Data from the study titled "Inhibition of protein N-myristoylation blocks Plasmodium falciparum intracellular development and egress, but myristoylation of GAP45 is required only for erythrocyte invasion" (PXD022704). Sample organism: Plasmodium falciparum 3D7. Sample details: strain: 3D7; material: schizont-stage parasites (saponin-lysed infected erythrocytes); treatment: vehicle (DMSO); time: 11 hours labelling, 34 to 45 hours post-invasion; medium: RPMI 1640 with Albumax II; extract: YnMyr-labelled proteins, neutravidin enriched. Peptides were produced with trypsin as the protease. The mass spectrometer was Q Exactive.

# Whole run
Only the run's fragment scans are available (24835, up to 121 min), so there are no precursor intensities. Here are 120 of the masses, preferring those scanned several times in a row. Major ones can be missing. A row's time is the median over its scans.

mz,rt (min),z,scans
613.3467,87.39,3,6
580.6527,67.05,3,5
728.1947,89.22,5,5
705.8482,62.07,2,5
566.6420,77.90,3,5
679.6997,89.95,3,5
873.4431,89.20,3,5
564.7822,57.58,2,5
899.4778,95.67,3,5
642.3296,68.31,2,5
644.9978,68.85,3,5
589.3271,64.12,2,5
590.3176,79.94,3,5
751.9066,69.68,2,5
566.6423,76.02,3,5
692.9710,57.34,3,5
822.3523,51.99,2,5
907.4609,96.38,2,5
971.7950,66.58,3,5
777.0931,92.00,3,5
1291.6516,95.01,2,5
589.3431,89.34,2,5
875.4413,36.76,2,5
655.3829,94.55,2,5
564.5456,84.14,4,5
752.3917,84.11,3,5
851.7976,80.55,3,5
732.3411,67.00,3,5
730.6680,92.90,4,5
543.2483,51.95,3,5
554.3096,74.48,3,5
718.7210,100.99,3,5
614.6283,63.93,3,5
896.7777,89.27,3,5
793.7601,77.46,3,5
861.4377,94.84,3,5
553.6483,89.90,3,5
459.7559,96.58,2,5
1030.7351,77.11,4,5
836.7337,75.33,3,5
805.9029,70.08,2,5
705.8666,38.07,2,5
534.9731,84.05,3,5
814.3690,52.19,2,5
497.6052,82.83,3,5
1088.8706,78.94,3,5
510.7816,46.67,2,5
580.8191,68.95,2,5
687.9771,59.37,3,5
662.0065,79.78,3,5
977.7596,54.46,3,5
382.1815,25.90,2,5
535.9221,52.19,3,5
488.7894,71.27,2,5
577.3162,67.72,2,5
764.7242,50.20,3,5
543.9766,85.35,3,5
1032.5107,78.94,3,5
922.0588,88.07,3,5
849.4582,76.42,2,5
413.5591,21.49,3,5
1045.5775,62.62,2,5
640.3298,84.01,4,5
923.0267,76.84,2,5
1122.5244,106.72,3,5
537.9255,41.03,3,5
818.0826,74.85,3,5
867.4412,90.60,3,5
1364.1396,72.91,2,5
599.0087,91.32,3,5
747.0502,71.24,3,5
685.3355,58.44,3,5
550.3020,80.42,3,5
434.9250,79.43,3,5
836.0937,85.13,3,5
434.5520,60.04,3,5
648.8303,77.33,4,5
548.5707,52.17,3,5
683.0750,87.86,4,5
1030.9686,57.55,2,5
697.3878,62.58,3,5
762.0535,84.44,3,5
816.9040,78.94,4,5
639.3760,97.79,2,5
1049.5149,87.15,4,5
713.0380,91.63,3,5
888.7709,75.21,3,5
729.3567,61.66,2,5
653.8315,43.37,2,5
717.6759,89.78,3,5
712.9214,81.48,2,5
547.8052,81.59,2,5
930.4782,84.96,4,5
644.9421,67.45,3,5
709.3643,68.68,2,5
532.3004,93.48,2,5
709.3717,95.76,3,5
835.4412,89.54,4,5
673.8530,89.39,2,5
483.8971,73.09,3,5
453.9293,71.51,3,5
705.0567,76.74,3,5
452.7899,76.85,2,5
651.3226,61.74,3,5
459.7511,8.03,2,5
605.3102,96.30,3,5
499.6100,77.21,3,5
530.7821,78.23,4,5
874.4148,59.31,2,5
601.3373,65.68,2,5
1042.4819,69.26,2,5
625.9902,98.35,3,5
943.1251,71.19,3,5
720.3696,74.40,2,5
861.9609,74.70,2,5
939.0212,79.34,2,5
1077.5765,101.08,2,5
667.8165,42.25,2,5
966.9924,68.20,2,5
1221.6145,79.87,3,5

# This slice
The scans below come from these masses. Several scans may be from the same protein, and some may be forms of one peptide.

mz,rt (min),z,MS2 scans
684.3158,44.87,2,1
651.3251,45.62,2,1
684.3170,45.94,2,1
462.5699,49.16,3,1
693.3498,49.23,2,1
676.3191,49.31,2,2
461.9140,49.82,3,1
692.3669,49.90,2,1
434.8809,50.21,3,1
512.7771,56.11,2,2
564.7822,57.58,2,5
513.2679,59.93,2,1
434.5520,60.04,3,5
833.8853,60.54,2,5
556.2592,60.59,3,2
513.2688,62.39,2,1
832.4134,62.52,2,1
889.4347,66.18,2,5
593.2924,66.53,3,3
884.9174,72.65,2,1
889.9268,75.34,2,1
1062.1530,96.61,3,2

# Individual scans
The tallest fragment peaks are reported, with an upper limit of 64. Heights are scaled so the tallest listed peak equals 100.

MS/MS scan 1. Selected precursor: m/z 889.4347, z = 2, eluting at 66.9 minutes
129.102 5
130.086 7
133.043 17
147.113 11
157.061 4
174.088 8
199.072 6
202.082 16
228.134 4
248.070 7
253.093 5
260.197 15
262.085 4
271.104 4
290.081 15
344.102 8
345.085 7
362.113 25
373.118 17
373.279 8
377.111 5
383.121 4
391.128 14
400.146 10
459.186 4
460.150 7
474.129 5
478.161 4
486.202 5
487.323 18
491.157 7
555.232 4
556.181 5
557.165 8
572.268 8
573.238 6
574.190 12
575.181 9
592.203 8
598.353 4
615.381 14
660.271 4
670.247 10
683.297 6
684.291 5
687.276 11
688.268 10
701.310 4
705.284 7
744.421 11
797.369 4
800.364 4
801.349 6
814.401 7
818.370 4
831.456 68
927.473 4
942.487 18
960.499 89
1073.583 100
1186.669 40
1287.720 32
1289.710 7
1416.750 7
Rank 1: NSC(cam)ETLLESEQNLLK
Estimated probability: 0.99
From: Inner membrane complex sub-compartment protein 3 (PF3D7_1460600, Q8IKM6)
Fragment annotation: [(129.10, "y1-H2O"), (130.09, "y1-NH3"), (133.04, "immonium C(cam)"), (147.11, "y1"), (174.09, "a2"), (202.08, "b2"), (228.13, "NL internal"), (248.07, "SC(cam) internal"), (260.20, "y2"), (262.09, "C(cam)E-CO internal"), (290.08, "C(cam)E internal"), (344.10, "b3-H2O"), (345.09, "b3-NH3"), (362.11, "b3"), (373.12, "C(cam)ET-H2O internal"), (373.28, "y3"), (377.11, "SC(cam)E internal"), (391.13, "C(cam)ET internal"), (459.19, "SEQN internal"), (474.13, "b4-NH3"), (478.16, "SC(cam)ET internal"), (487.32, "y4"), (491.16, "b4"), (574.19, "b5-H2O"), (575.18, "b5-NH3"), (592.20, "b5"), (598.35, "y5-NH3"), (615.38, "y5"), (687.28, "b6-H2O"), (705.28, "b6"), (744.42, "y6"), (800.36, "b7-H2O"), (801.35, "b7-NH3"), (818.37, "b7"), (831.46, "y7"), (942.49, "y8-H2O"), (960.50, "y8"), (1073.58, "y9"), (1186.67, "y10"), (1287.72, "y11"), (1416.75, "y12")]

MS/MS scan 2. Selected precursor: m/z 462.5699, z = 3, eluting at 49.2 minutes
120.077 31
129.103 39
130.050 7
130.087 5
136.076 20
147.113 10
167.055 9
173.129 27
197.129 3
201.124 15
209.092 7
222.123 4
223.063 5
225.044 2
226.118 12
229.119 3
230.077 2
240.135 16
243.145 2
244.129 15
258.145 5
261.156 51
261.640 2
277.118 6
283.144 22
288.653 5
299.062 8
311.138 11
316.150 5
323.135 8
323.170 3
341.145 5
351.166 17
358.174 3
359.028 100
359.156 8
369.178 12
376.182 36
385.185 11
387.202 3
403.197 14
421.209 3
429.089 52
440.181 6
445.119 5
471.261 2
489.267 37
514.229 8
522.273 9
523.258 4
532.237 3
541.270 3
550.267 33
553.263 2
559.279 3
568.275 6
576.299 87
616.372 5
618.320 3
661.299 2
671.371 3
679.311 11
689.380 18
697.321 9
Rank 1: EKYFELSLDNK
Estimated probability: 0.99
From: Inner membrane complex sub-compartment protein 3 (PF3D7_1460600, Q8IKM6)
Fragment annotation: [(129.10, "y1-H2O"), (130.09, "y1-NH3"), (136.08, "immonium Y"), (147.11, "y1"), (173.13, "LS-CO internal"), (201.12, "LS internal"), (229.12, "LD internal"), (230.08, "DN internal"), (240.14, "b2-H2O"), (243.15, "y2-H2O"), (244.13, "y2-NH3"), (258.15, "b2"), (261.16, "y2"), (277.12, "FE internal"), (283.14, "YF-CO internal"), (288.65, "y5++"), (311.14, "YF internal"), (316.15, "SLD internal"), (358.17, "y3-H2O"), (359.16, "y3-NH3"), (376.18, "y3"), (403.20, "b3-H2O"), (421.21, "b3"), (440.18, "YFE internal"), (471.26, "y4-H2O"), (489.27, "y4"), (550.27, "b4-H2O"), (553.26, "YFEL internal"), (568.28, "b4"), (576.30, "y5"), (671.37, "y6-H2O"), (679.31, "b5-H2O"), (689.38, "y6"), (697.32, "b5")]

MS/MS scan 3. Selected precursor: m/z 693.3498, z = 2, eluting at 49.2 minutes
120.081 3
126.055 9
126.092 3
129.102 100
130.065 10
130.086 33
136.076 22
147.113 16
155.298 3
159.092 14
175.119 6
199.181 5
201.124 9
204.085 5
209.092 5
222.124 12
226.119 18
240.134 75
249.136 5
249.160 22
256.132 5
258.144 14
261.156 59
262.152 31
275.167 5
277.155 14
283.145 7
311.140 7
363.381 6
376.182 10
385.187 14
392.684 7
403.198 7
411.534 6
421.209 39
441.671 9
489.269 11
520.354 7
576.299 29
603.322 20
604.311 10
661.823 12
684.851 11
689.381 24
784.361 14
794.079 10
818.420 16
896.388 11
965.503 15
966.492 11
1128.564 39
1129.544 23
Same neutral mass as scan 2, at another charge and at about the same time. The peaks in common include that scan's b2, b3, y1, y2, y3, y4, y5 and y6.
Rank 1: EKYFELSLDNK
Estimated probability: 0.99
From: Inner membrane complex sub-compartment protein 3 (PF3D7_1460600, Q8IKM6)
Fragment annotation: [(120.08, "immonium F"), (129.10, "y1-H2O"), (130.09, "y1-NH3"), (136.08, "immonium Y"), (147.11, "y1"), (201.12, "LS internal"), (240.13, "b2-H2O"), (258.14, "b2"), (261.16, "y2"), (283.15, "YF-CO internal"), (311.14, "YF internal"), (376.18, "y3"), (403.20, "b3-H2O"), (421.21, "b3"), (489.27, "y4"), (576.30, "y5"), (684.85, "p-NH3++"), (689.38, "y6"), (818.42, "y7"), (965.50, "y8"), (1128.56, "y9")]

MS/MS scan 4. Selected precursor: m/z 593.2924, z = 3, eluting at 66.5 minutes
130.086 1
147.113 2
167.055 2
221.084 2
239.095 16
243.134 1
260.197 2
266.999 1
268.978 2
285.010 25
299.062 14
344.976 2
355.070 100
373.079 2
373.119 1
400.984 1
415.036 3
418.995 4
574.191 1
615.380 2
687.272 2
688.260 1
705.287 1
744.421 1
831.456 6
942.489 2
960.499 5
The same neutral mass as scan 1, at another charge and at about the same time. The peaks in common include that scan's b6, y1, y2, y5, y6, y7 and y8.
Rank 1: NSC(cam)ETLLESEQNLLK
Estimated probability: 0.90
From: Inner membrane complex sub-compartment protein 3 (PF3D7_1460600, Q8IKM6)
Fragment annotation: [(130.09, "y1-NH3"), (147.11, "y1"), (260.20, "y2"), (574.19, "b5-H2O"), (615.38, "y5"), (687.27, "b6-H2O"), (688.26, "b6-NH3"), (705.29, "b6"), (744.42, "y6"), (831.46, "y7"), (942.49, "y8-H2O"), (960.50, "y8")]

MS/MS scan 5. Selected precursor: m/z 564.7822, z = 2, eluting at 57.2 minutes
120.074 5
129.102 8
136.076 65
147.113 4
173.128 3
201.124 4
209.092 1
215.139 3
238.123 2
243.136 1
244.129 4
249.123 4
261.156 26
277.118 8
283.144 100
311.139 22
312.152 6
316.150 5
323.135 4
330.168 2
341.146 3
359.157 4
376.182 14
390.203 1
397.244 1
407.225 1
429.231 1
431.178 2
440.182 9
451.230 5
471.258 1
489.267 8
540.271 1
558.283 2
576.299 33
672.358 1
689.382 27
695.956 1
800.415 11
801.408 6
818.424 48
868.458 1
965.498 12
Relative to scan 3, the neutral mass is about 257.14 Da lighter. Shared peaks include that scan's y1, y2, y3, y4, y5, y6, y7 and y8.
Rank 1: YFELSLDNK
Estimated probability: 0.99
From: Inner membrane complex sub-compartment protein 3 (PF3D7_1460600, Q8IKM6)
Fragment annotation: [(129.10, "y1-H2O"), (136.08, "immonium Y"), (147.11, "y1"), (173.13, "LS-CO internal"), (201.12, "LS internal"), (215.14, "EL-CO internal"), (243.14, "EL internal"), (244.13, "y2-NH3"), (249.12, "FE-CO internal"), (261.16, "y2"), (277.12, "FE internal"), (283.14, "a2"), (311.14, "b2"), (316.15, "SLD internal"), (330.17, "ELS internal"), (359.16, "y3-NH3"), (376.18, "y3"), (390.20, "FEL internal"), (429.23, "LSLD internal"), (440.18, "b3"), (471.26, "y4-H2O"), (489.27, "y4"), (558.28, "y5-H2O"), (576.30, "y5"), (672.36, "y6-NH3"), (689.38, "y6"), (800.42, "y7-H2O"), (818.42, "y7"), (965.50, "y8")]

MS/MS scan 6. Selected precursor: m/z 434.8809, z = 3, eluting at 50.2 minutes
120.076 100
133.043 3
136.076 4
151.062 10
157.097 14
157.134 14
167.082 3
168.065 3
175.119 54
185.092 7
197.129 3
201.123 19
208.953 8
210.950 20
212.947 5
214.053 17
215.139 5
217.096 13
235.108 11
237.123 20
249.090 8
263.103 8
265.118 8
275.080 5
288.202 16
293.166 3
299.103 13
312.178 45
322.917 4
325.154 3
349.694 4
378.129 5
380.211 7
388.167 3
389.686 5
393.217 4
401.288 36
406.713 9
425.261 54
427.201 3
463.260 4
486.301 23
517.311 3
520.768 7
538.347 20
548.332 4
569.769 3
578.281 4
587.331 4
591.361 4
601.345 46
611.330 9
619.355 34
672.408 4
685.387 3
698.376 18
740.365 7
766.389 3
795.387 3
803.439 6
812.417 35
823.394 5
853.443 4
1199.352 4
Rank 1: FN(deam)DINC(cam)ILHR
Estimated probability: 0.99
From: Inner membrane complex sub-compartment protein 3 (PF3D7_1460600, Q8IKM6)
Fragment annotation: [(133.04, "immonium C(cam)"), (175.12, "y1"), (235.11, "a2"), (263.10, "b2"), (312.18, "y2"), (349.69, "y5++"), (378.13, "b3"), (388.17, "INC(cam) internal"), (406.71, "y6++"), (425.26, "y3"), (463.26, "y7++"), (520.77, "y8++"), (538.35, "y4"), (569.77, "y9-NH3++"), (578.28, "y9++"), (698.38, "y5"), (795.39, "y6-NH3"), (812.42, "y6")]

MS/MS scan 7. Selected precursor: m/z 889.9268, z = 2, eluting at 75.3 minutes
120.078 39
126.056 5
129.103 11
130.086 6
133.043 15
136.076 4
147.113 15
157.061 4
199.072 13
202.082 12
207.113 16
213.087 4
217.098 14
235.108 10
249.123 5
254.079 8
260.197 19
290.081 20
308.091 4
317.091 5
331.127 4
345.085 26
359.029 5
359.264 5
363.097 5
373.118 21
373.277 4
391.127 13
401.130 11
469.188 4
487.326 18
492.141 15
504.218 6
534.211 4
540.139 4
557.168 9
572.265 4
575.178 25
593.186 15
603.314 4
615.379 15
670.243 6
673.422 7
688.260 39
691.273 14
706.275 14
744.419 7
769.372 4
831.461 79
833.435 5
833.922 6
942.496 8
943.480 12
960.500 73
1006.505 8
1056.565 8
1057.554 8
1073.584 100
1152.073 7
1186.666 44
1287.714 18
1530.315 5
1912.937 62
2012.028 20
Compared with scan 4, the neutral mass is about 0.98 Da heavier. The peaks in common include scan 4's y1, y2, y5, y6, y7 and y8. Moved by the same mass: scan 4's b6 to 706.28.
Rank 1: N(deam)SC(cam)ETLLESEQNLLK
Estimated probability: 0.99
From: Inner membrane complex sub-compartment protein 3 (PF3D7_1460600, Q8IKM6)
Fragment annotation: [(129.10, "y1-H2O"), (130.09, "y1-NH3"), (133.04, "immonium C(cam)"), (147.11, "y1"), (260.20, "y2"), (290.08, "C(cam)E internal"), (345.09, "b3-H2O"), (363.10, "b3"), (373.12, "C(cam)ET-H2O internal"), (373.28, "y3"), (391.13, "C(cam)ET internal"), (487.33, "y4"), (492.14, "b4"), (575.18, "b5-H2O"), (593.19, "b5"), (615.38, "y5"), (688.26, "b6-H2O"), (706.28, "b6"), (744.42, "y6"), (831.46, "y7"), (942.50, "y8-H2O"), (943.48, "y8-NH3"), (960.50, "y8"), (1056.57, "y9-NH3"), (1073.58, "y9"), (1186.67, "y10"), (1287.71, "y11")]

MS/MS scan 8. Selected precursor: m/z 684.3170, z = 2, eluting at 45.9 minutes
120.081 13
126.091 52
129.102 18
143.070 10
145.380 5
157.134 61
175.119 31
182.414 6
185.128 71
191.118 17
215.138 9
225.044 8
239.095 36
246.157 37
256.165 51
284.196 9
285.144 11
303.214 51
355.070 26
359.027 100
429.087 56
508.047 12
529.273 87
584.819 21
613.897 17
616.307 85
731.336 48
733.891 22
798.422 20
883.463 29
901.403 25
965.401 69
Rank 1: AIAFSM(ox)DSPGEAR
Estimated probability: 0.99
From: Inner membrane complex sub-compartment protein 3 (PF3D7_1460600, Q8IKM6)
Fragment annotation: [(120.08, "immonium F"), (157.13, "a2"), (175.12, "y1"), (185.13, "b2"), (246.16, "y2"), (256.17, "b3"), (529.27, "y5"), (616.31, "y6"), (731.34, "y7"), (901.40, "y9-CH4SO"), (965.40, "y9")]

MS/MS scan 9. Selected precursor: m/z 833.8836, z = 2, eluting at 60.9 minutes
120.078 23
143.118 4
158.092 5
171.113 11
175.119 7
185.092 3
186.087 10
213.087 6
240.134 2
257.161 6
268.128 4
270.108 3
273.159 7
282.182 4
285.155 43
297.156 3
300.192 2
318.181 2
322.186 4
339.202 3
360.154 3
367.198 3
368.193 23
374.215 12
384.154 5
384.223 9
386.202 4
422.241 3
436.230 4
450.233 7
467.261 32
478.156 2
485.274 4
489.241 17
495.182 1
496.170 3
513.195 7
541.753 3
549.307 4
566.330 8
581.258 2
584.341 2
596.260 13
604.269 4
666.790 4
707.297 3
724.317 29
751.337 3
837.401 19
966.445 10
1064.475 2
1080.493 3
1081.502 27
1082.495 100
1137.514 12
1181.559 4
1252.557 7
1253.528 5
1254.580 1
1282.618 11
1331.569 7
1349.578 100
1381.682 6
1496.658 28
Rank 1: VAFPDGNEIQC(cam)NFR
Estimated probability: 0.99
From: Inner membrane complex sub-compartment protein 3 (PF3D7_1460600, Q8IKM6)
Fragment annotation: [(120.08, "immonium F"), (143.12, "a2"), (158.09, "y1-NH3"), (171.11, "b2"), (175.12, "y1"), (185.09, "PD-CO internal"), (213.09, "PD internal"), (270.11, "PDG internal"), (318.18, "b3"), (322.19, "y2"), (360.15, "FPD internal"), (384.15, "PDGN internal"), (436.23, "y3"), (513.20, "PDGNE internal"), (596.26, "y4"), (666.79, "y11-NH3++"), (707.30, "y5-NH3"), (724.32, "y5"), (837.40, "y6"), (966.45, "y7"), (1080.49, "y8"), (1137.51, "y9"), (1252.56, "y10"), (1331.57, "y11-H2O"), (1349.58, "y11"), (1496.66, "y12")]
Probable second peptide in the scan: NAVVTVPAYFNDAQR, charge 2, m/z 832.92; its peaks: b2 186.09, b3 285.16, y3 374.22, b4 384.22, b5 485.27, y4 489.24, b6 584.34, y9 1081.50

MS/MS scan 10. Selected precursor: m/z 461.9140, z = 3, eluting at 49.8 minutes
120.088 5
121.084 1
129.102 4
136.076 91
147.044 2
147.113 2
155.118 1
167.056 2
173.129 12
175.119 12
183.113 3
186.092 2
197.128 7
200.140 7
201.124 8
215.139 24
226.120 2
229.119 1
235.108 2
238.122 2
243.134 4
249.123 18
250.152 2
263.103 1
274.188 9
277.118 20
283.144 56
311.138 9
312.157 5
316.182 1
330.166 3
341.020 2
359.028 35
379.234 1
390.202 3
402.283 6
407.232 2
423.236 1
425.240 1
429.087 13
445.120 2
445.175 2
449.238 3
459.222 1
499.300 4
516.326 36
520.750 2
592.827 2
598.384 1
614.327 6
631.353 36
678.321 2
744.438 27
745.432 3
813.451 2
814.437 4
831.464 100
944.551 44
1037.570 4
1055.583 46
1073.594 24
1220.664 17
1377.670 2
Relative to scan 5, this peptide measures about 255.17 Da heavier. Shared peaks include that scan's b2. Shifted by that mass: that scan's y1 to 402.28 (y3 here), y2 to 516.33 (y4 here), y3 to 631.35 (y5 here), y4 to 744.44 (y6 here), y5 to 831.46 (y7 here).
Rank 1: YFELSLDNKVR
Estimated probability: 0.99
From: Inner membrane complex sub-compartment protein 3 (PF3D7_1460600, Q8IKM6)
Fragment annotation: [(136.08, "immonium Y"), (173.13, "LS-CO internal"), (175.12, "y1"), (183.11, "LS-H2O internal"), (201.12, "LS internal"), (215.14, "EL-CO internal"), (229.12, "LD internal"), (243.13, "EL internal"), (249.12, "FE-CO internal"), (250.15, "y4-NH3++"), (274.19, "y2"), (277.12, "FE internal"), (283.14, "a2"), (311.14, "b2"), (312.16, "ELS-H2O internal"), (316.18, "y5++"), (330.17, "ELS internal"), (390.20, "FEL internal"), (402.28, "y3"), (407.23, "y7-H2O++"), (499.30, "y4-NH3"), (516.33, "y4"), (614.33, "y5-NH3"), (631.35, "y5"), (744.44, "y6"), (813.45, "y7-H2O"), (814.44, "y7-NH3"), (831.46, "y7"), (944.55, "y8"), (1055.58, "y9-H2O"), (1073.59, "y9"), (1220.66, "y10")]

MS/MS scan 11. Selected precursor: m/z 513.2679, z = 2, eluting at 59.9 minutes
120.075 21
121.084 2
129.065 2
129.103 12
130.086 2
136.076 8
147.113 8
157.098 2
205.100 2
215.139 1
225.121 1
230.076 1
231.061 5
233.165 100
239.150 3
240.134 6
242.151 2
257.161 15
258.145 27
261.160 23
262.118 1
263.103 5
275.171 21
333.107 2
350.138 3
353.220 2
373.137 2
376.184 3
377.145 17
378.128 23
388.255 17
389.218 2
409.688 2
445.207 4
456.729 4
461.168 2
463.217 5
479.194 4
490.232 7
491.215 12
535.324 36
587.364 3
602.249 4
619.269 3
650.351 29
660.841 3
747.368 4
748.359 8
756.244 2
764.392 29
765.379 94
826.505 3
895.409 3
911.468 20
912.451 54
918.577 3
Rank 1: IFN(deam)DFLQK
Estimated probability: 0.99
From: Inner membrane complex sub-compartment protein 3 (PF3D7_1460600, Q8IKM6)
Fragment annotation: [(129.10, "y1-H2O"), (130.09, "y1-NH3"), (147.11, "y1"), (231.06, "N(deam)D internal"), (233.17, "a2"), (242.15, "LQ internal"), (257.16, "y2-H2O"), (258.15, "y2-NH3"), (261.16, "b2"), (263.10, "FN(deam) internal"), (275.17, "y2"), (376.18, "b3"), (378.13, "FN(deam)D internal"), (388.26, "y3"), (389.22, "FLQ internal"), (456.73, "y7++"), (463.22, "a4"), (491.22, "b4"), (535.32, "y4"), (650.35, "y5"), (747.37, "y6-H2O"), (748.36, "y6-NH3"), (765.38, "y6"), (912.45, "y7")]

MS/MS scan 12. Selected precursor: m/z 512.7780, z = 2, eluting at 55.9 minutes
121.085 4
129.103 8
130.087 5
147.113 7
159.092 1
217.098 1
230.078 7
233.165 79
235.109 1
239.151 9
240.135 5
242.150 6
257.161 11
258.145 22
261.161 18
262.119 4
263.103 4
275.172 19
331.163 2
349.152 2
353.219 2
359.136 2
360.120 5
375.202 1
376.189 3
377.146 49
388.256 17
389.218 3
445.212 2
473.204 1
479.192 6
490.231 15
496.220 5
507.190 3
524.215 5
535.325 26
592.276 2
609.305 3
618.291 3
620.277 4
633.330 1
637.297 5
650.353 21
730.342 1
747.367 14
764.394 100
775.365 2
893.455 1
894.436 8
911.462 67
Relative to scan 11, the neutral mass is about 0.98 Da lighter. The peaks in common include scan 11's b2, y1, y2, y3, y4 and y5. Shifted by that mass: that scan's b3 to 375.20, b4 to 490.23, y6 to 764.39, y7 to 911.46.
Rank 1: IFNDFLQK
Estimated probability: 0.99
From: Inner membrane complex sub-compartment protein 3 (PF3D7_1460600, Q8IKM6)
Fragment annotation: [(129.10, "y1-H2O"), (130.09, "y1-NH3"), (147.11, "y1"), (230.08, "ND internal"), (233.17, "a2"), (235.11, "DF-CO internal"), (242.15, "LQ internal"), (257.16, "y2-H2O"), (258.15, "y2-NH3"), (261.16, "b2"), (262.12, "FN internal"), (263.10, "DF internal"), (275.17, "y2"), (375.20, "b3"), (376.19, "DFL internal"), (377.15, "FND internal"), (388.26, "y3"), (389.22, "FLQ internal"), (473.20, "b4-NH3"), (490.23, "b4"), (524.22, "FNDF internal"), (535.33, "y4"), (609.31, "a5"), (620.28, "b5-NH3"), (633.33, "y5-NH3"), (637.30, "b5"), (650.35, "y5"), (747.37, "y6-NH3"), (764.39, "y6"), (893.46, "y7-H2O"), (894.44, "y7-NH3"), (911.46, "y7")]

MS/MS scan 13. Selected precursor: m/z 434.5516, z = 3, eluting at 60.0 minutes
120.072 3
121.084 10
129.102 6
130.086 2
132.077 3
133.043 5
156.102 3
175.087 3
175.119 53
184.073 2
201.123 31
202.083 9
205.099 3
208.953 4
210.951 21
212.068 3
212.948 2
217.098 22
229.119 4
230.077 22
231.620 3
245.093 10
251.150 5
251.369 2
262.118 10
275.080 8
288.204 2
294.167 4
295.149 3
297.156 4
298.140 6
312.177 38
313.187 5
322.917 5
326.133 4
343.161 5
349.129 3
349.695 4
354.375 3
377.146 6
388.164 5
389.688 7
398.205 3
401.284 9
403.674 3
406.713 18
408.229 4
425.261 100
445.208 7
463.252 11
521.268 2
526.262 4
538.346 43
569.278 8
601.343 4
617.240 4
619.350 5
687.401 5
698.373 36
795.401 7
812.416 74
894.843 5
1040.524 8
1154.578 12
Against scan 6, the neutral mass is about 0.99 Da lighter. The peaks in common include scan 6's y2, y3, y4, y5, y5++, y6, y6++ and y7++. Shifted by that mass: scan 6's b2 to 262.12, b3 to 377.15.
Rank 1: FNDINC(cam)ILHR
Estimated probability: 0.99
From: Inner membrane complex sub-compartment protein 3 (PF3D7_1460600, Q8IKM6)
Fragment annotation: [(133.04, "immonium C(cam)"), (175.12, "y1"), (201.12, "DI-CO internal"), (202.08, "ND-CO internal"), (229.12, "DI internal"), (230.08, "ND internal"), (245.09, "b2-NH3"), (251.15, "LH internal"), (262.12, "b2"), (275.08, "NC(cam) internal"), (294.17, "y2-H2O"), (295.15, "y2-NH3"), (312.18, "y2"), (343.16, "NDI internal"), (349.70, "y5++"), (377.15, "b3"), (388.16, "INC(cam) internal"), (398.21, "y6-NH3++"), (406.71, "y6++"), (408.23, "y3-NH3"), (425.26, "y3"), (463.25, "y7++"), (538.35, "y4"), (569.28, "y9-NH3++"), (698.37, "y5"), (795.40, "y6-NH3"), (812.42, "y6"), (1040.52, "y8"), (1154.58, "y9")]

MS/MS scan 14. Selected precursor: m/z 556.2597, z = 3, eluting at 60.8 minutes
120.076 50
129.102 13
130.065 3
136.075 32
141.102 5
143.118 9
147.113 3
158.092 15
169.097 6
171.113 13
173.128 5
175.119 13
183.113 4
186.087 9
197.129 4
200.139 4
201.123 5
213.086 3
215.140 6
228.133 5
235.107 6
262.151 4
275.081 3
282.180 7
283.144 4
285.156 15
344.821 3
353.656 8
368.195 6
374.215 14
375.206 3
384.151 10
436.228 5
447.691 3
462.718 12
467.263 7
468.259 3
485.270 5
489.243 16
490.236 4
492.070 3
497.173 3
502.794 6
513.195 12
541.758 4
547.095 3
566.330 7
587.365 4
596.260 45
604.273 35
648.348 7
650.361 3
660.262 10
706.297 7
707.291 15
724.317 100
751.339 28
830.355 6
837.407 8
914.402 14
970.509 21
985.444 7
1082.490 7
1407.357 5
The same neutral mass as scan 9, at another charge and at about the same time. Recurring here: scan 9's b2, y1, y3, y4, y5 and y6.
Rank 1: VAFPDGNEIQC(cam)NFR
Estimated probability: 0.90
From: Inner membrane complex sub-compartment protein 3 (PF3D7_1460600, Q8IKM6)
Fragment annotation: [(143.12, "a2"), (158.09, "y1-NH3"), (171.11, "b2"), (175.12, "y1"), (384.15, "PDGN internal"), (436.23, "y3"), (513.20, "PDGNE internal"), (596.26, "y4"), (707.29, "y5-NH3"), (724.32, "y5"), (837.41, "y6")]

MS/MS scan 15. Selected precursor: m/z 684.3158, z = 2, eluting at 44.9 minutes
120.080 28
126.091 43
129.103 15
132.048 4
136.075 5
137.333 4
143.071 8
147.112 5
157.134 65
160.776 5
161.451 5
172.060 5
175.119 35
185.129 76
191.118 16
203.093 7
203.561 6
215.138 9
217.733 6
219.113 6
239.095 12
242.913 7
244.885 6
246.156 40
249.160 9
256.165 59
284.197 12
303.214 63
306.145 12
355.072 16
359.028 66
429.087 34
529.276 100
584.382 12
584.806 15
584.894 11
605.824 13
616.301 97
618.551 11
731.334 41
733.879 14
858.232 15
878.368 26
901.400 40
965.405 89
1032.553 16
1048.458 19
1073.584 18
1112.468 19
The same precursor as scan 8. Recurring here: that scan's b2, b3, y1, y2, y5, y6, y7 and y9.
Rank 1: AIAFSM(ox)DSPGEAR
Estimated probability: 0.99
From: Inner membrane complex sub-compartment protein 3 (PF3D7_1460600, Q8IKM6)
Fragment annotation: [(120.08, "immonium F"), (157.13, "a2"), (175.12, "y1"), (185.13, "b2"), (191.12, "AF-CO internal"), (219.11, "AF internal"), (246.16, "y2"), (256.17, "b3"), (306.15, "AFS internal"), (529.28, "y5"), (616.30, "y6"), (731.33, "y7"), (878.37, "y8"), (901.40, "y9-CH4SO"), (965.41, "y9"), (1112.47, "y10")]

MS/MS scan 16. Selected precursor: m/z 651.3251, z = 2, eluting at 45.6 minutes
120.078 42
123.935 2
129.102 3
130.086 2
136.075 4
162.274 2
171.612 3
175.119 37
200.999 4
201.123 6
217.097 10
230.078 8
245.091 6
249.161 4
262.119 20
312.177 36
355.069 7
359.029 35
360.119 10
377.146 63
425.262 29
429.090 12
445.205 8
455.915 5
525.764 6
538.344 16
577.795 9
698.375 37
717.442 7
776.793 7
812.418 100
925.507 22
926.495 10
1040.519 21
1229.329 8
The same neutral mass as scan 13, in a different charge state, but 14 min earlier. Recurring here: that scan's b2, b3, y1, y2, y3, y4, y5 and y6.
Rank 1: FNDINC(cam)ILHR
Estimated probability: 0.99
From: Inner membrane complex sub-compartment protein 3 (PF3D7_1460600, Q8IKM6)
Fragment annotation: [(175.12, "y1"), (230.08, "ND internal"), (245.09, "b2-NH3"), (262.12, "b2"), (312.18, "y2"), (360.12, "b3-NH3"), (377.15, "b3"), (425.26, "y3"), (538.34, "y4"), (577.80, "y9++"), (698.38, "y5"), (812.42, "y6"), (925.51, "y7")]

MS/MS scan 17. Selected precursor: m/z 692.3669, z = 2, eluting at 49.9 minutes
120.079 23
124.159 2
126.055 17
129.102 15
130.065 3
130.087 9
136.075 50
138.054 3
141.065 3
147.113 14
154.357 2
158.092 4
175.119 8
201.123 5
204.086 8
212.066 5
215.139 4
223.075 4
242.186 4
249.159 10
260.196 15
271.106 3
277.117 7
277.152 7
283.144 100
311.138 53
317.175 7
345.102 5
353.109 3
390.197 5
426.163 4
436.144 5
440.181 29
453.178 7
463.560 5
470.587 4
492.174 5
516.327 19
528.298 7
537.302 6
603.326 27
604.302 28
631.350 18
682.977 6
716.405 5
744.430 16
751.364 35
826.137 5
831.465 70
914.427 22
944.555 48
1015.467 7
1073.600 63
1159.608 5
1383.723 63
The same neutral mass as scan 10, in a different charge state and at about the same time. Recurring here: scan 10's b2, y1, y4, y5, y6, y7, y8 and y9.
Rank 1: YFELSLDNKVR
Estimated probability: 0.99
From: Inner membrane complex sub-compartment protein 3 (PF3D7_1460600, Q8IKM6)
Fragment annotation: [(120.08, "immonium F"), (136.08, "immonium Y"), (158.09, "y1-NH3"), (175.12, "y1"), (201.12, "LS internal"), (277.12, "FE internal"), (283.14, "a2"), (311.14, "b2"), (440.18, "b3"), (516.33, "y4"), (528.30, "y9-H2O++"), (537.30, "y9++"), (631.35, "y5"), (744.43, "y6"), (831.47, "y7"), (944.56, "y8"), (1073.60, "y9"), (1383.72, "p")]

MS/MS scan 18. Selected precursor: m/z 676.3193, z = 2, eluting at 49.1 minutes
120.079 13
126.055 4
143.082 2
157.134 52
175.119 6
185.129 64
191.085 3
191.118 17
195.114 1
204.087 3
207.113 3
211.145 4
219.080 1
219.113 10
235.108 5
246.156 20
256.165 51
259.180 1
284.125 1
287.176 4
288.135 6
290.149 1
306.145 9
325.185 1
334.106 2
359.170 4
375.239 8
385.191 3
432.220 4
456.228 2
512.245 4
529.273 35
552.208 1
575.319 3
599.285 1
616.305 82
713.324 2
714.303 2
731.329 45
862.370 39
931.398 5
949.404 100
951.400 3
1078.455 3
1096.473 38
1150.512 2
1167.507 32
Against scan 15, the neutral mass is about 15.99 Da lighter. Recurring here: that scan's b2, b3, y1, y2, y5, y6 and y7. Moved by the same mass: scan 15's y8 to 862.37, y9 to 949.40, y10 to 1096.47.
Rank 1: AIAFSMDSPGEAR
Estimated probability: 0.99
From: Inner membrane complex sub-compartment protein 3 (PF3D7_1460600, Q8IKM6)
Fragment annotation: [(120.08, "immonium F"), (157.13, "a2"), (175.12, "y1"), (185.13, "b2"), (191.09, "SM-CO internal"), (191.12, "AF-CO internal"), (207.11, "FS-CO internal"), (219.08, "SM internal"), (219.11, "AF internal"), (235.11, "FS internal"), (246.16, "y2"), (256.17, "b3"), (284.13, "PGE internal"), (288.14, "AFS-H2O internal"), (306.15, "AFS internal"), (334.11, "SMD internal"), (432.22, "y4"), (512.25, "y5-NH3"), (529.27, "y5"), (616.31, "y6"), (713.32, "y7-H2O"), (714.30, "y7-NH3"), (731.33, "y7"), (862.37, "y8"), (931.40, "y9-H2O"), (949.40, "y9"), (1078.46, "y10-H2O"), (1096.47, "y10"), (1167.51, "y11")]

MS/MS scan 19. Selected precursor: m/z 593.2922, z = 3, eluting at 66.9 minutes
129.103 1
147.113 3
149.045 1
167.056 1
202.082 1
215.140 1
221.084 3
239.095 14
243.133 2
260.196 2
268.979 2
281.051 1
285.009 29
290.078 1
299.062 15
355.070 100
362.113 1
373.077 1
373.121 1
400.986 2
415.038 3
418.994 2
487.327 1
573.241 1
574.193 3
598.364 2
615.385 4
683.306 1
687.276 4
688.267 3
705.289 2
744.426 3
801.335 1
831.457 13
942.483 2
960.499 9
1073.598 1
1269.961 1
The same neutral mass as scan 1, at another charge and at about the same time. Recurring here: scan 1's y1, y2, y4, y5, y6, y7, y8 and y9.
Rank 1: NSC(cam)ETLLESEQNLLK
Estimated probability: 0.99
From: Inner membrane complex sub-compartment protein 3 (PF3D7_1460600, Q8IKM6)
Fragment annotation: [(129.10, "y1-H2O"), (147.11, "y1"), (202.08, "b2"), (260.20, "y2"), (362.11, "b3"), (487.33, "y4"), (574.19, "b5-H2O"), (598.36, "y5-NH3"), (615.39, "y5"), (687.28, "b6-H2O"), (688.27, "b6-NH3"), (705.29, "b6"), (744.43, "y6"), (801.34, "b7-NH3"), (831.46, "y7"), (942.48, "y8-H2O"), (960.50, "y8"), (1073.60, "y9")]

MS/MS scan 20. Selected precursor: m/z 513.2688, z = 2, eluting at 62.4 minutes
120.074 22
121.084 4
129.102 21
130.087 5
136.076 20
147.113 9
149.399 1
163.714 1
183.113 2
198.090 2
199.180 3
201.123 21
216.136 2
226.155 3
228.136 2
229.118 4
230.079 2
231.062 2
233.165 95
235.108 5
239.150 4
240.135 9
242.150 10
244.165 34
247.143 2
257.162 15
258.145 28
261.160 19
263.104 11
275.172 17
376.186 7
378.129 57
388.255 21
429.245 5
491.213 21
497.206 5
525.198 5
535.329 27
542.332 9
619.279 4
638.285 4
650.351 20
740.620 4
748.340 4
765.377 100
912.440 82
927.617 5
Same precursor as scan 11, but 2 min later. Shared peaks include that scan's b4, y1, y2, y3, y4, y5, y6 and y7.
Rank 1: IFN(deam)DFLQK
Estimated probability: 0.99
From: Inner membrane complex sub-compartment protein 3 (PF3D7_1460600, Q8IKM6)
Fragment annotation: [(129.10, "y1-H2O"), (130.09, "y1-NH3"), (147.11, "y1"), (231.06, "N(deam)D internal"), (233.17, "a2"), (235.11, "FN(deam)-CO internal"), (242.15, "LQ internal"), (257.16, "y2-H2O"), (258.15, "y2-NH3"), (261.16, "b2"), (263.10, "FN(deam) internal"), (275.17, "y2"), (376.19, "b3"), (378.13, "FN(deam)D internal"), (388.26, "y3"), (491.21, "b4"), (525.20, "FN(deam)DF internal"), (535.33, "y4"), (638.29, "b5"), (650.35, "y5"), (748.34, "y6-NH3"), (765.38, "y6"), (912.44, "y7")]

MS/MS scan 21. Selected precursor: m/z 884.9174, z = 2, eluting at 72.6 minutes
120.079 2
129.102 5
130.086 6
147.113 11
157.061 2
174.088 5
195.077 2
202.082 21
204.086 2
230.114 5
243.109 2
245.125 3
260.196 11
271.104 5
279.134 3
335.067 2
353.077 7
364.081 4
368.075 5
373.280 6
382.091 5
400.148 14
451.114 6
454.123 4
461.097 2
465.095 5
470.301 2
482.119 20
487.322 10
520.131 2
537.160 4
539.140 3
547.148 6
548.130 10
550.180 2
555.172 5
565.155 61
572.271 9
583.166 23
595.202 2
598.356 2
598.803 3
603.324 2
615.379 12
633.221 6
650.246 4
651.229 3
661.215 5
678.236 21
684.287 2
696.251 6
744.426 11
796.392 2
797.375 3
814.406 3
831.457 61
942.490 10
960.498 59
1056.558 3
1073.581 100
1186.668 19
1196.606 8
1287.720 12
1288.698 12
Relative to scan 19, the neutral mass is about 9.03 Da lighter. The peaks in common include scan 19's y1, y2, y4, y5, y6, y7, y8 and y9. Moved by the same mass: scan 19's b3 to 353.08, b6 to 696.25.
Rank 1: NSC(triox)ETLLESEQNLLK
Estimated probability: 0.90
From: Inner membrane complex sub-compartment protein 3 (PF3D7_1460600, Q8IKM6)
Fragment annotation: [(129.10, "y1-H2O"), (130.09, "y1-NH3"), (147.11, "y1"), (174.09, "a2"), (202.08, "b2"), (243.11, "QN internal"), (260.20, "y2"), (335.07, "b3-H2O"), (353.08, "b3"), (364.08, "C(triox)ET-H2O internal"), (368.08, "SC(triox)E internal"), (373.28, "y3"), (382.09, "C(triox)ET internal"), (454.12, "a4"), (465.10, "b4-NH3"), (470.30, "y4-NH3"), (482.12, "b4"), (487.32, "y4"), (555.17, "a5"), (565.16, "b5-H2O"), (583.17, "b5"), (598.36, "y5-NH3"), (615.38, "y5"), (678.24, "b6-H2O"), (696.25, "b6"), (744.43, "y6"), (831.46, "y7"), (942.49, "y8-H2O"), (960.50, "y8"), (1056.56, "y9-NH3"), (1073.58, "y9"), (1186.67, "y10"), (1287.72, "y11")]

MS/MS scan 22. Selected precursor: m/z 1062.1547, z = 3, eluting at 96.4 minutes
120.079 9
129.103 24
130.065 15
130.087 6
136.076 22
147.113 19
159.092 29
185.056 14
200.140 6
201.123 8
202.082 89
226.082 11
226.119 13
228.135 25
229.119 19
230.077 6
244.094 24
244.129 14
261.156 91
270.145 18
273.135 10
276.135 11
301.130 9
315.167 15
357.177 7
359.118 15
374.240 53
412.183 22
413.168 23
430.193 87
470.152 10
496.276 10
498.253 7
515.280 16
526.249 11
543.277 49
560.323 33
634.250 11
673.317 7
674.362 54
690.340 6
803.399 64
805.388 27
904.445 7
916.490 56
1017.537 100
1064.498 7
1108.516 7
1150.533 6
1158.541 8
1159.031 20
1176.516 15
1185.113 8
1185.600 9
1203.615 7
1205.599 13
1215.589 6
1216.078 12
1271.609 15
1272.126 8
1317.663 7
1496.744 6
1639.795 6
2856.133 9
Rank 1: SNIDIFQDNEIYGDNENWTLENWINK
Estimated probability: 0.99
From: Inner membrane complex sub-compartment protein 3 (PF3D7_1460600, Q8IKM6)
Fragment annotation: [(120.08, "immonium F"), (129.10, "y1-H2O"), (130.09, "y1-NH3"), (136.08, "immonium Y"), (147.11, "y1"), (159.09, "immonium W"), (185.06, "b2-NH3"), (200.14, "NI-CO internal"), (201.12, "ID-CO internal"), (202.08, "b2"), (228.14, "NI internal"), (229.12, "ID internal"), (230.08, "DN internal"), (244.09, "QD internal"), (244.13, "y2-NH3"), (261.16, "y2"), (273.14, "NW-CO internal"), (276.14, "FQ internal"), (301.13, "NW internal"), (315.17, "b3"), (357.18, "NEI internal"), (359.12, "DNE internal"), (374.24, "y3"), (412.18, "b4-H2O"), (413.17, "b4-NH3"), (430.19, "b4"), (515.28, "a5"), (526.25, "b5-NH3"), (543.28, "b5"), (560.32, "y4"), (673.32, "b6-NH3"), (674.36, "y5"), (690.34, "b6"), (803.40, "y6"), (916.49, "y7"), (1017.54, "y8"), (1176.52, "b10"), (1185.60, "y9-H2O"), (1203.62, "y9"), (1317.66, "y10")]

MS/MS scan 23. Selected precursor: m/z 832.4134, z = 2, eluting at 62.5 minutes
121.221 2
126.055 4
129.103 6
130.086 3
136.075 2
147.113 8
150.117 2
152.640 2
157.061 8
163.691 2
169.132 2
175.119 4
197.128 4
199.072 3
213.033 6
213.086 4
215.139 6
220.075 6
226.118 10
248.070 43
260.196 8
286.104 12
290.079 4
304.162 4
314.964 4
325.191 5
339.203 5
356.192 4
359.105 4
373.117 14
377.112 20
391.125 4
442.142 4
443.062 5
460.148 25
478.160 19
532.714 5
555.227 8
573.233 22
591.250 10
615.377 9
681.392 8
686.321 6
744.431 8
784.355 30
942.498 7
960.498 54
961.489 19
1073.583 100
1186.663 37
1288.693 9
Relative to scan 19, the neutral mass is about 114.04 Da lighter. Recurring here: scan 19's y1, y2, y5, y6, y8 and y9. Shifted by that mass: scan 19's b3 to 248.07 (b2 here), b6 to 591.25 (b5 here).
Rank 1: SC(cam)ETLLESEQNLLK
Estimated probability: 0.99
From: Inner membrane complex sub-compartment protein 3 (PF3D7_1460600, Q8IKM6)
Fragment annotation: [(129.10, "y1-H2O"), (130.09, "y1-NH3"), (147.11, "y1"), (197.13, "TL-H2O internal"), (215.14, "TL internal"), (220.08, "a2"), (248.07, "b2"), (260.20, "y2"), (290.08, "C(cam)E internal"), (356.19, "QNL internal"), (359.11, "b3-H2O"), (373.12, "C(cam)ET-H2O internal"), (377.11, "b3"), (391.13, "C(cam)ET internal"), (460.15, "b4-H2O"), (478.16, "b4"), (573.23, "b5-H2O"), (591.25, "b5"), (615.38, "y5"), (686.32, "b6-H2O"), (744.43, "y6"), (942.50, "y8-H2O"), (960.50, "y8"), (1073.58, "y9"), (1186.66, "y10")]

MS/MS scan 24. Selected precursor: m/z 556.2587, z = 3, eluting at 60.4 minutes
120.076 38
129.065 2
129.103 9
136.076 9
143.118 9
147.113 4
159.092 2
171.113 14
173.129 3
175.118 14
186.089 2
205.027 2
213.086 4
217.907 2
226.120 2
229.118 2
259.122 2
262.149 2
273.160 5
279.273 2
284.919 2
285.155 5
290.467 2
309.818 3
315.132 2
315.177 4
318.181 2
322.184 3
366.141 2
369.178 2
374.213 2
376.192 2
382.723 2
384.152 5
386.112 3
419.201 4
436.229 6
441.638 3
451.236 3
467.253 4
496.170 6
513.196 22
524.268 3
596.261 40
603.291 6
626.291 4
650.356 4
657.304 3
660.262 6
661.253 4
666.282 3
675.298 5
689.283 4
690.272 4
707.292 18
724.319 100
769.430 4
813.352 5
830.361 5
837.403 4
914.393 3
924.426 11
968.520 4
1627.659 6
Same neutral mass as scan 9, at another charge. The peaks in common include that scan's b2, b3, y1, y2, y3, y4, y5 and y6.
Rank 1: VAFPDGNEIQC(cam)NFR
Estimated probability: 0.99
From: Inner membrane complex sub-compartment protein 3 (PF3D7_1460600, Q8IKM6)
Fragment annotation: [(143.12, "a2"), (171.11, "b2"), (175.12, "y1"), (213.09, "PD internal"), (318.18, "b3"), (322.18, "y2"), (384.15, "PDGN internal"), (419.20, "y6++"), (436.23, "y3"), (513.20, "PDGNE internal"), (596.26, "y4"), (675.30, "y11++"), (707.29, "y5-NH3"), (724.32, "y5"), (830.36, "b8"), (837.40, "y6")]

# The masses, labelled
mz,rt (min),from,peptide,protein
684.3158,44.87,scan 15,AIAFSM(ox)DSPGEAR,Inner membrane complex sub-compartment protein 3 (Q8IKM6)
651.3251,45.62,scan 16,FNDINC(cam)ILHR,Inner membrane complex sub-compartment protein 3 (Q8IKM6)
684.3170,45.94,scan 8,AIAFSM(ox)DSPGEAR,Inner membrane complex sub-compartment protein 3 (Q8IKM6)
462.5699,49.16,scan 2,EKYFELSLDNK,Inner membrane complex sub-compartment protein 3 (Q8IKM6)
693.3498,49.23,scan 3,EKYFELSLDNK,Inner membrane complex sub-compartment protein 3 (Q8IKM6)
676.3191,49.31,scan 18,AIAFSMDSPGEAR,Inner membrane complex sub-compartment protein 3 (Q8IKM6)
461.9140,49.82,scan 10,YFELSLDNKVR,Inner membrane complex sub-compartment protein 3 (Q8IKM6)
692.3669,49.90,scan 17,YFELSLDNKVR,Inner membrane complex sub-compartment protein 3 (Q8IKM6)
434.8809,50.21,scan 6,FN(deam)DINC(cam)ILHR,Inner membrane complex sub-compartment protein 3 (Q8IKM6)
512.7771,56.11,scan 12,IFNDFLQK,Inner membrane complex sub-compartment protein 3 (Q8IKM6)
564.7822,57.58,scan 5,YFELSLDNK,Inner membrane complex sub-compartment protein 3 (Q8IKM6)
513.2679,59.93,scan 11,IFN(deam)DFLQK,Inner membrane complex sub-compartment protein 3 (Q8IKM6)
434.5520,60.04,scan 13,FNDINC(cam)ILHR,Inner membrane complex sub-compartment protein 3 (Q8IKM6)
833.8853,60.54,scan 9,VAFPDGNEIQC(cam)NFR,Inner membrane complex sub-compartment protein 3 (Q8IKM6)
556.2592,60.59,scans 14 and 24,VAFPDGNEIQC(cam)NFR,Inner membrane complex sub-compartment protein 3 (Q8IKM6)
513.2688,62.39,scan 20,IFN(deam)DFLQK,Inner membrane complex sub-compartment protein 3 (Q8IKM6)
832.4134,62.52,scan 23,SC(cam)ETLLESEQNLLK,Inner membrane complex sub-compartment protein 3 (Q8IKM6)
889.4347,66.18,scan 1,NSC(cam)ETLLESEQNLLK,Inner membrane complex sub-compartment protein 3 (Q8IKM6)
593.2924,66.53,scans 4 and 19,NSC(cam)ETLLESEQNLLK,Inner membrane complex sub-compartment protein 3 (Q8IKM6)
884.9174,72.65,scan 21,NSC(triox)ETLLESEQNLLK,Inner membrane complex sub-compartment protein 3 (Q8IKM6)
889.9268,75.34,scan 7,N(deam)SC(cam)ETLLESEQNLLK,Inner membrane complex sub-compartment protein 3 (Q8IKM6)
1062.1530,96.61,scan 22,SNIDIFQDNEIYGDNENWTLENWINK,Inner membrane complex sub-compartment protein 3 (Q8IKM6)

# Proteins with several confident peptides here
- Scans 1, 2, 3, 4, 5, 6, 7, 8, 9, 10, 11, 12, 13, 14, 15, 16, 17, 18, 19, 20, 21, 22, 23 and 24: 10 peptides of Inner membrane complex sub-compartment protein 3 (PF3D7_1460600, Q8IKM6). These scans cover residues 16-41, 50-63, 68-80, 84-108 and 123-143 of its 148 residues.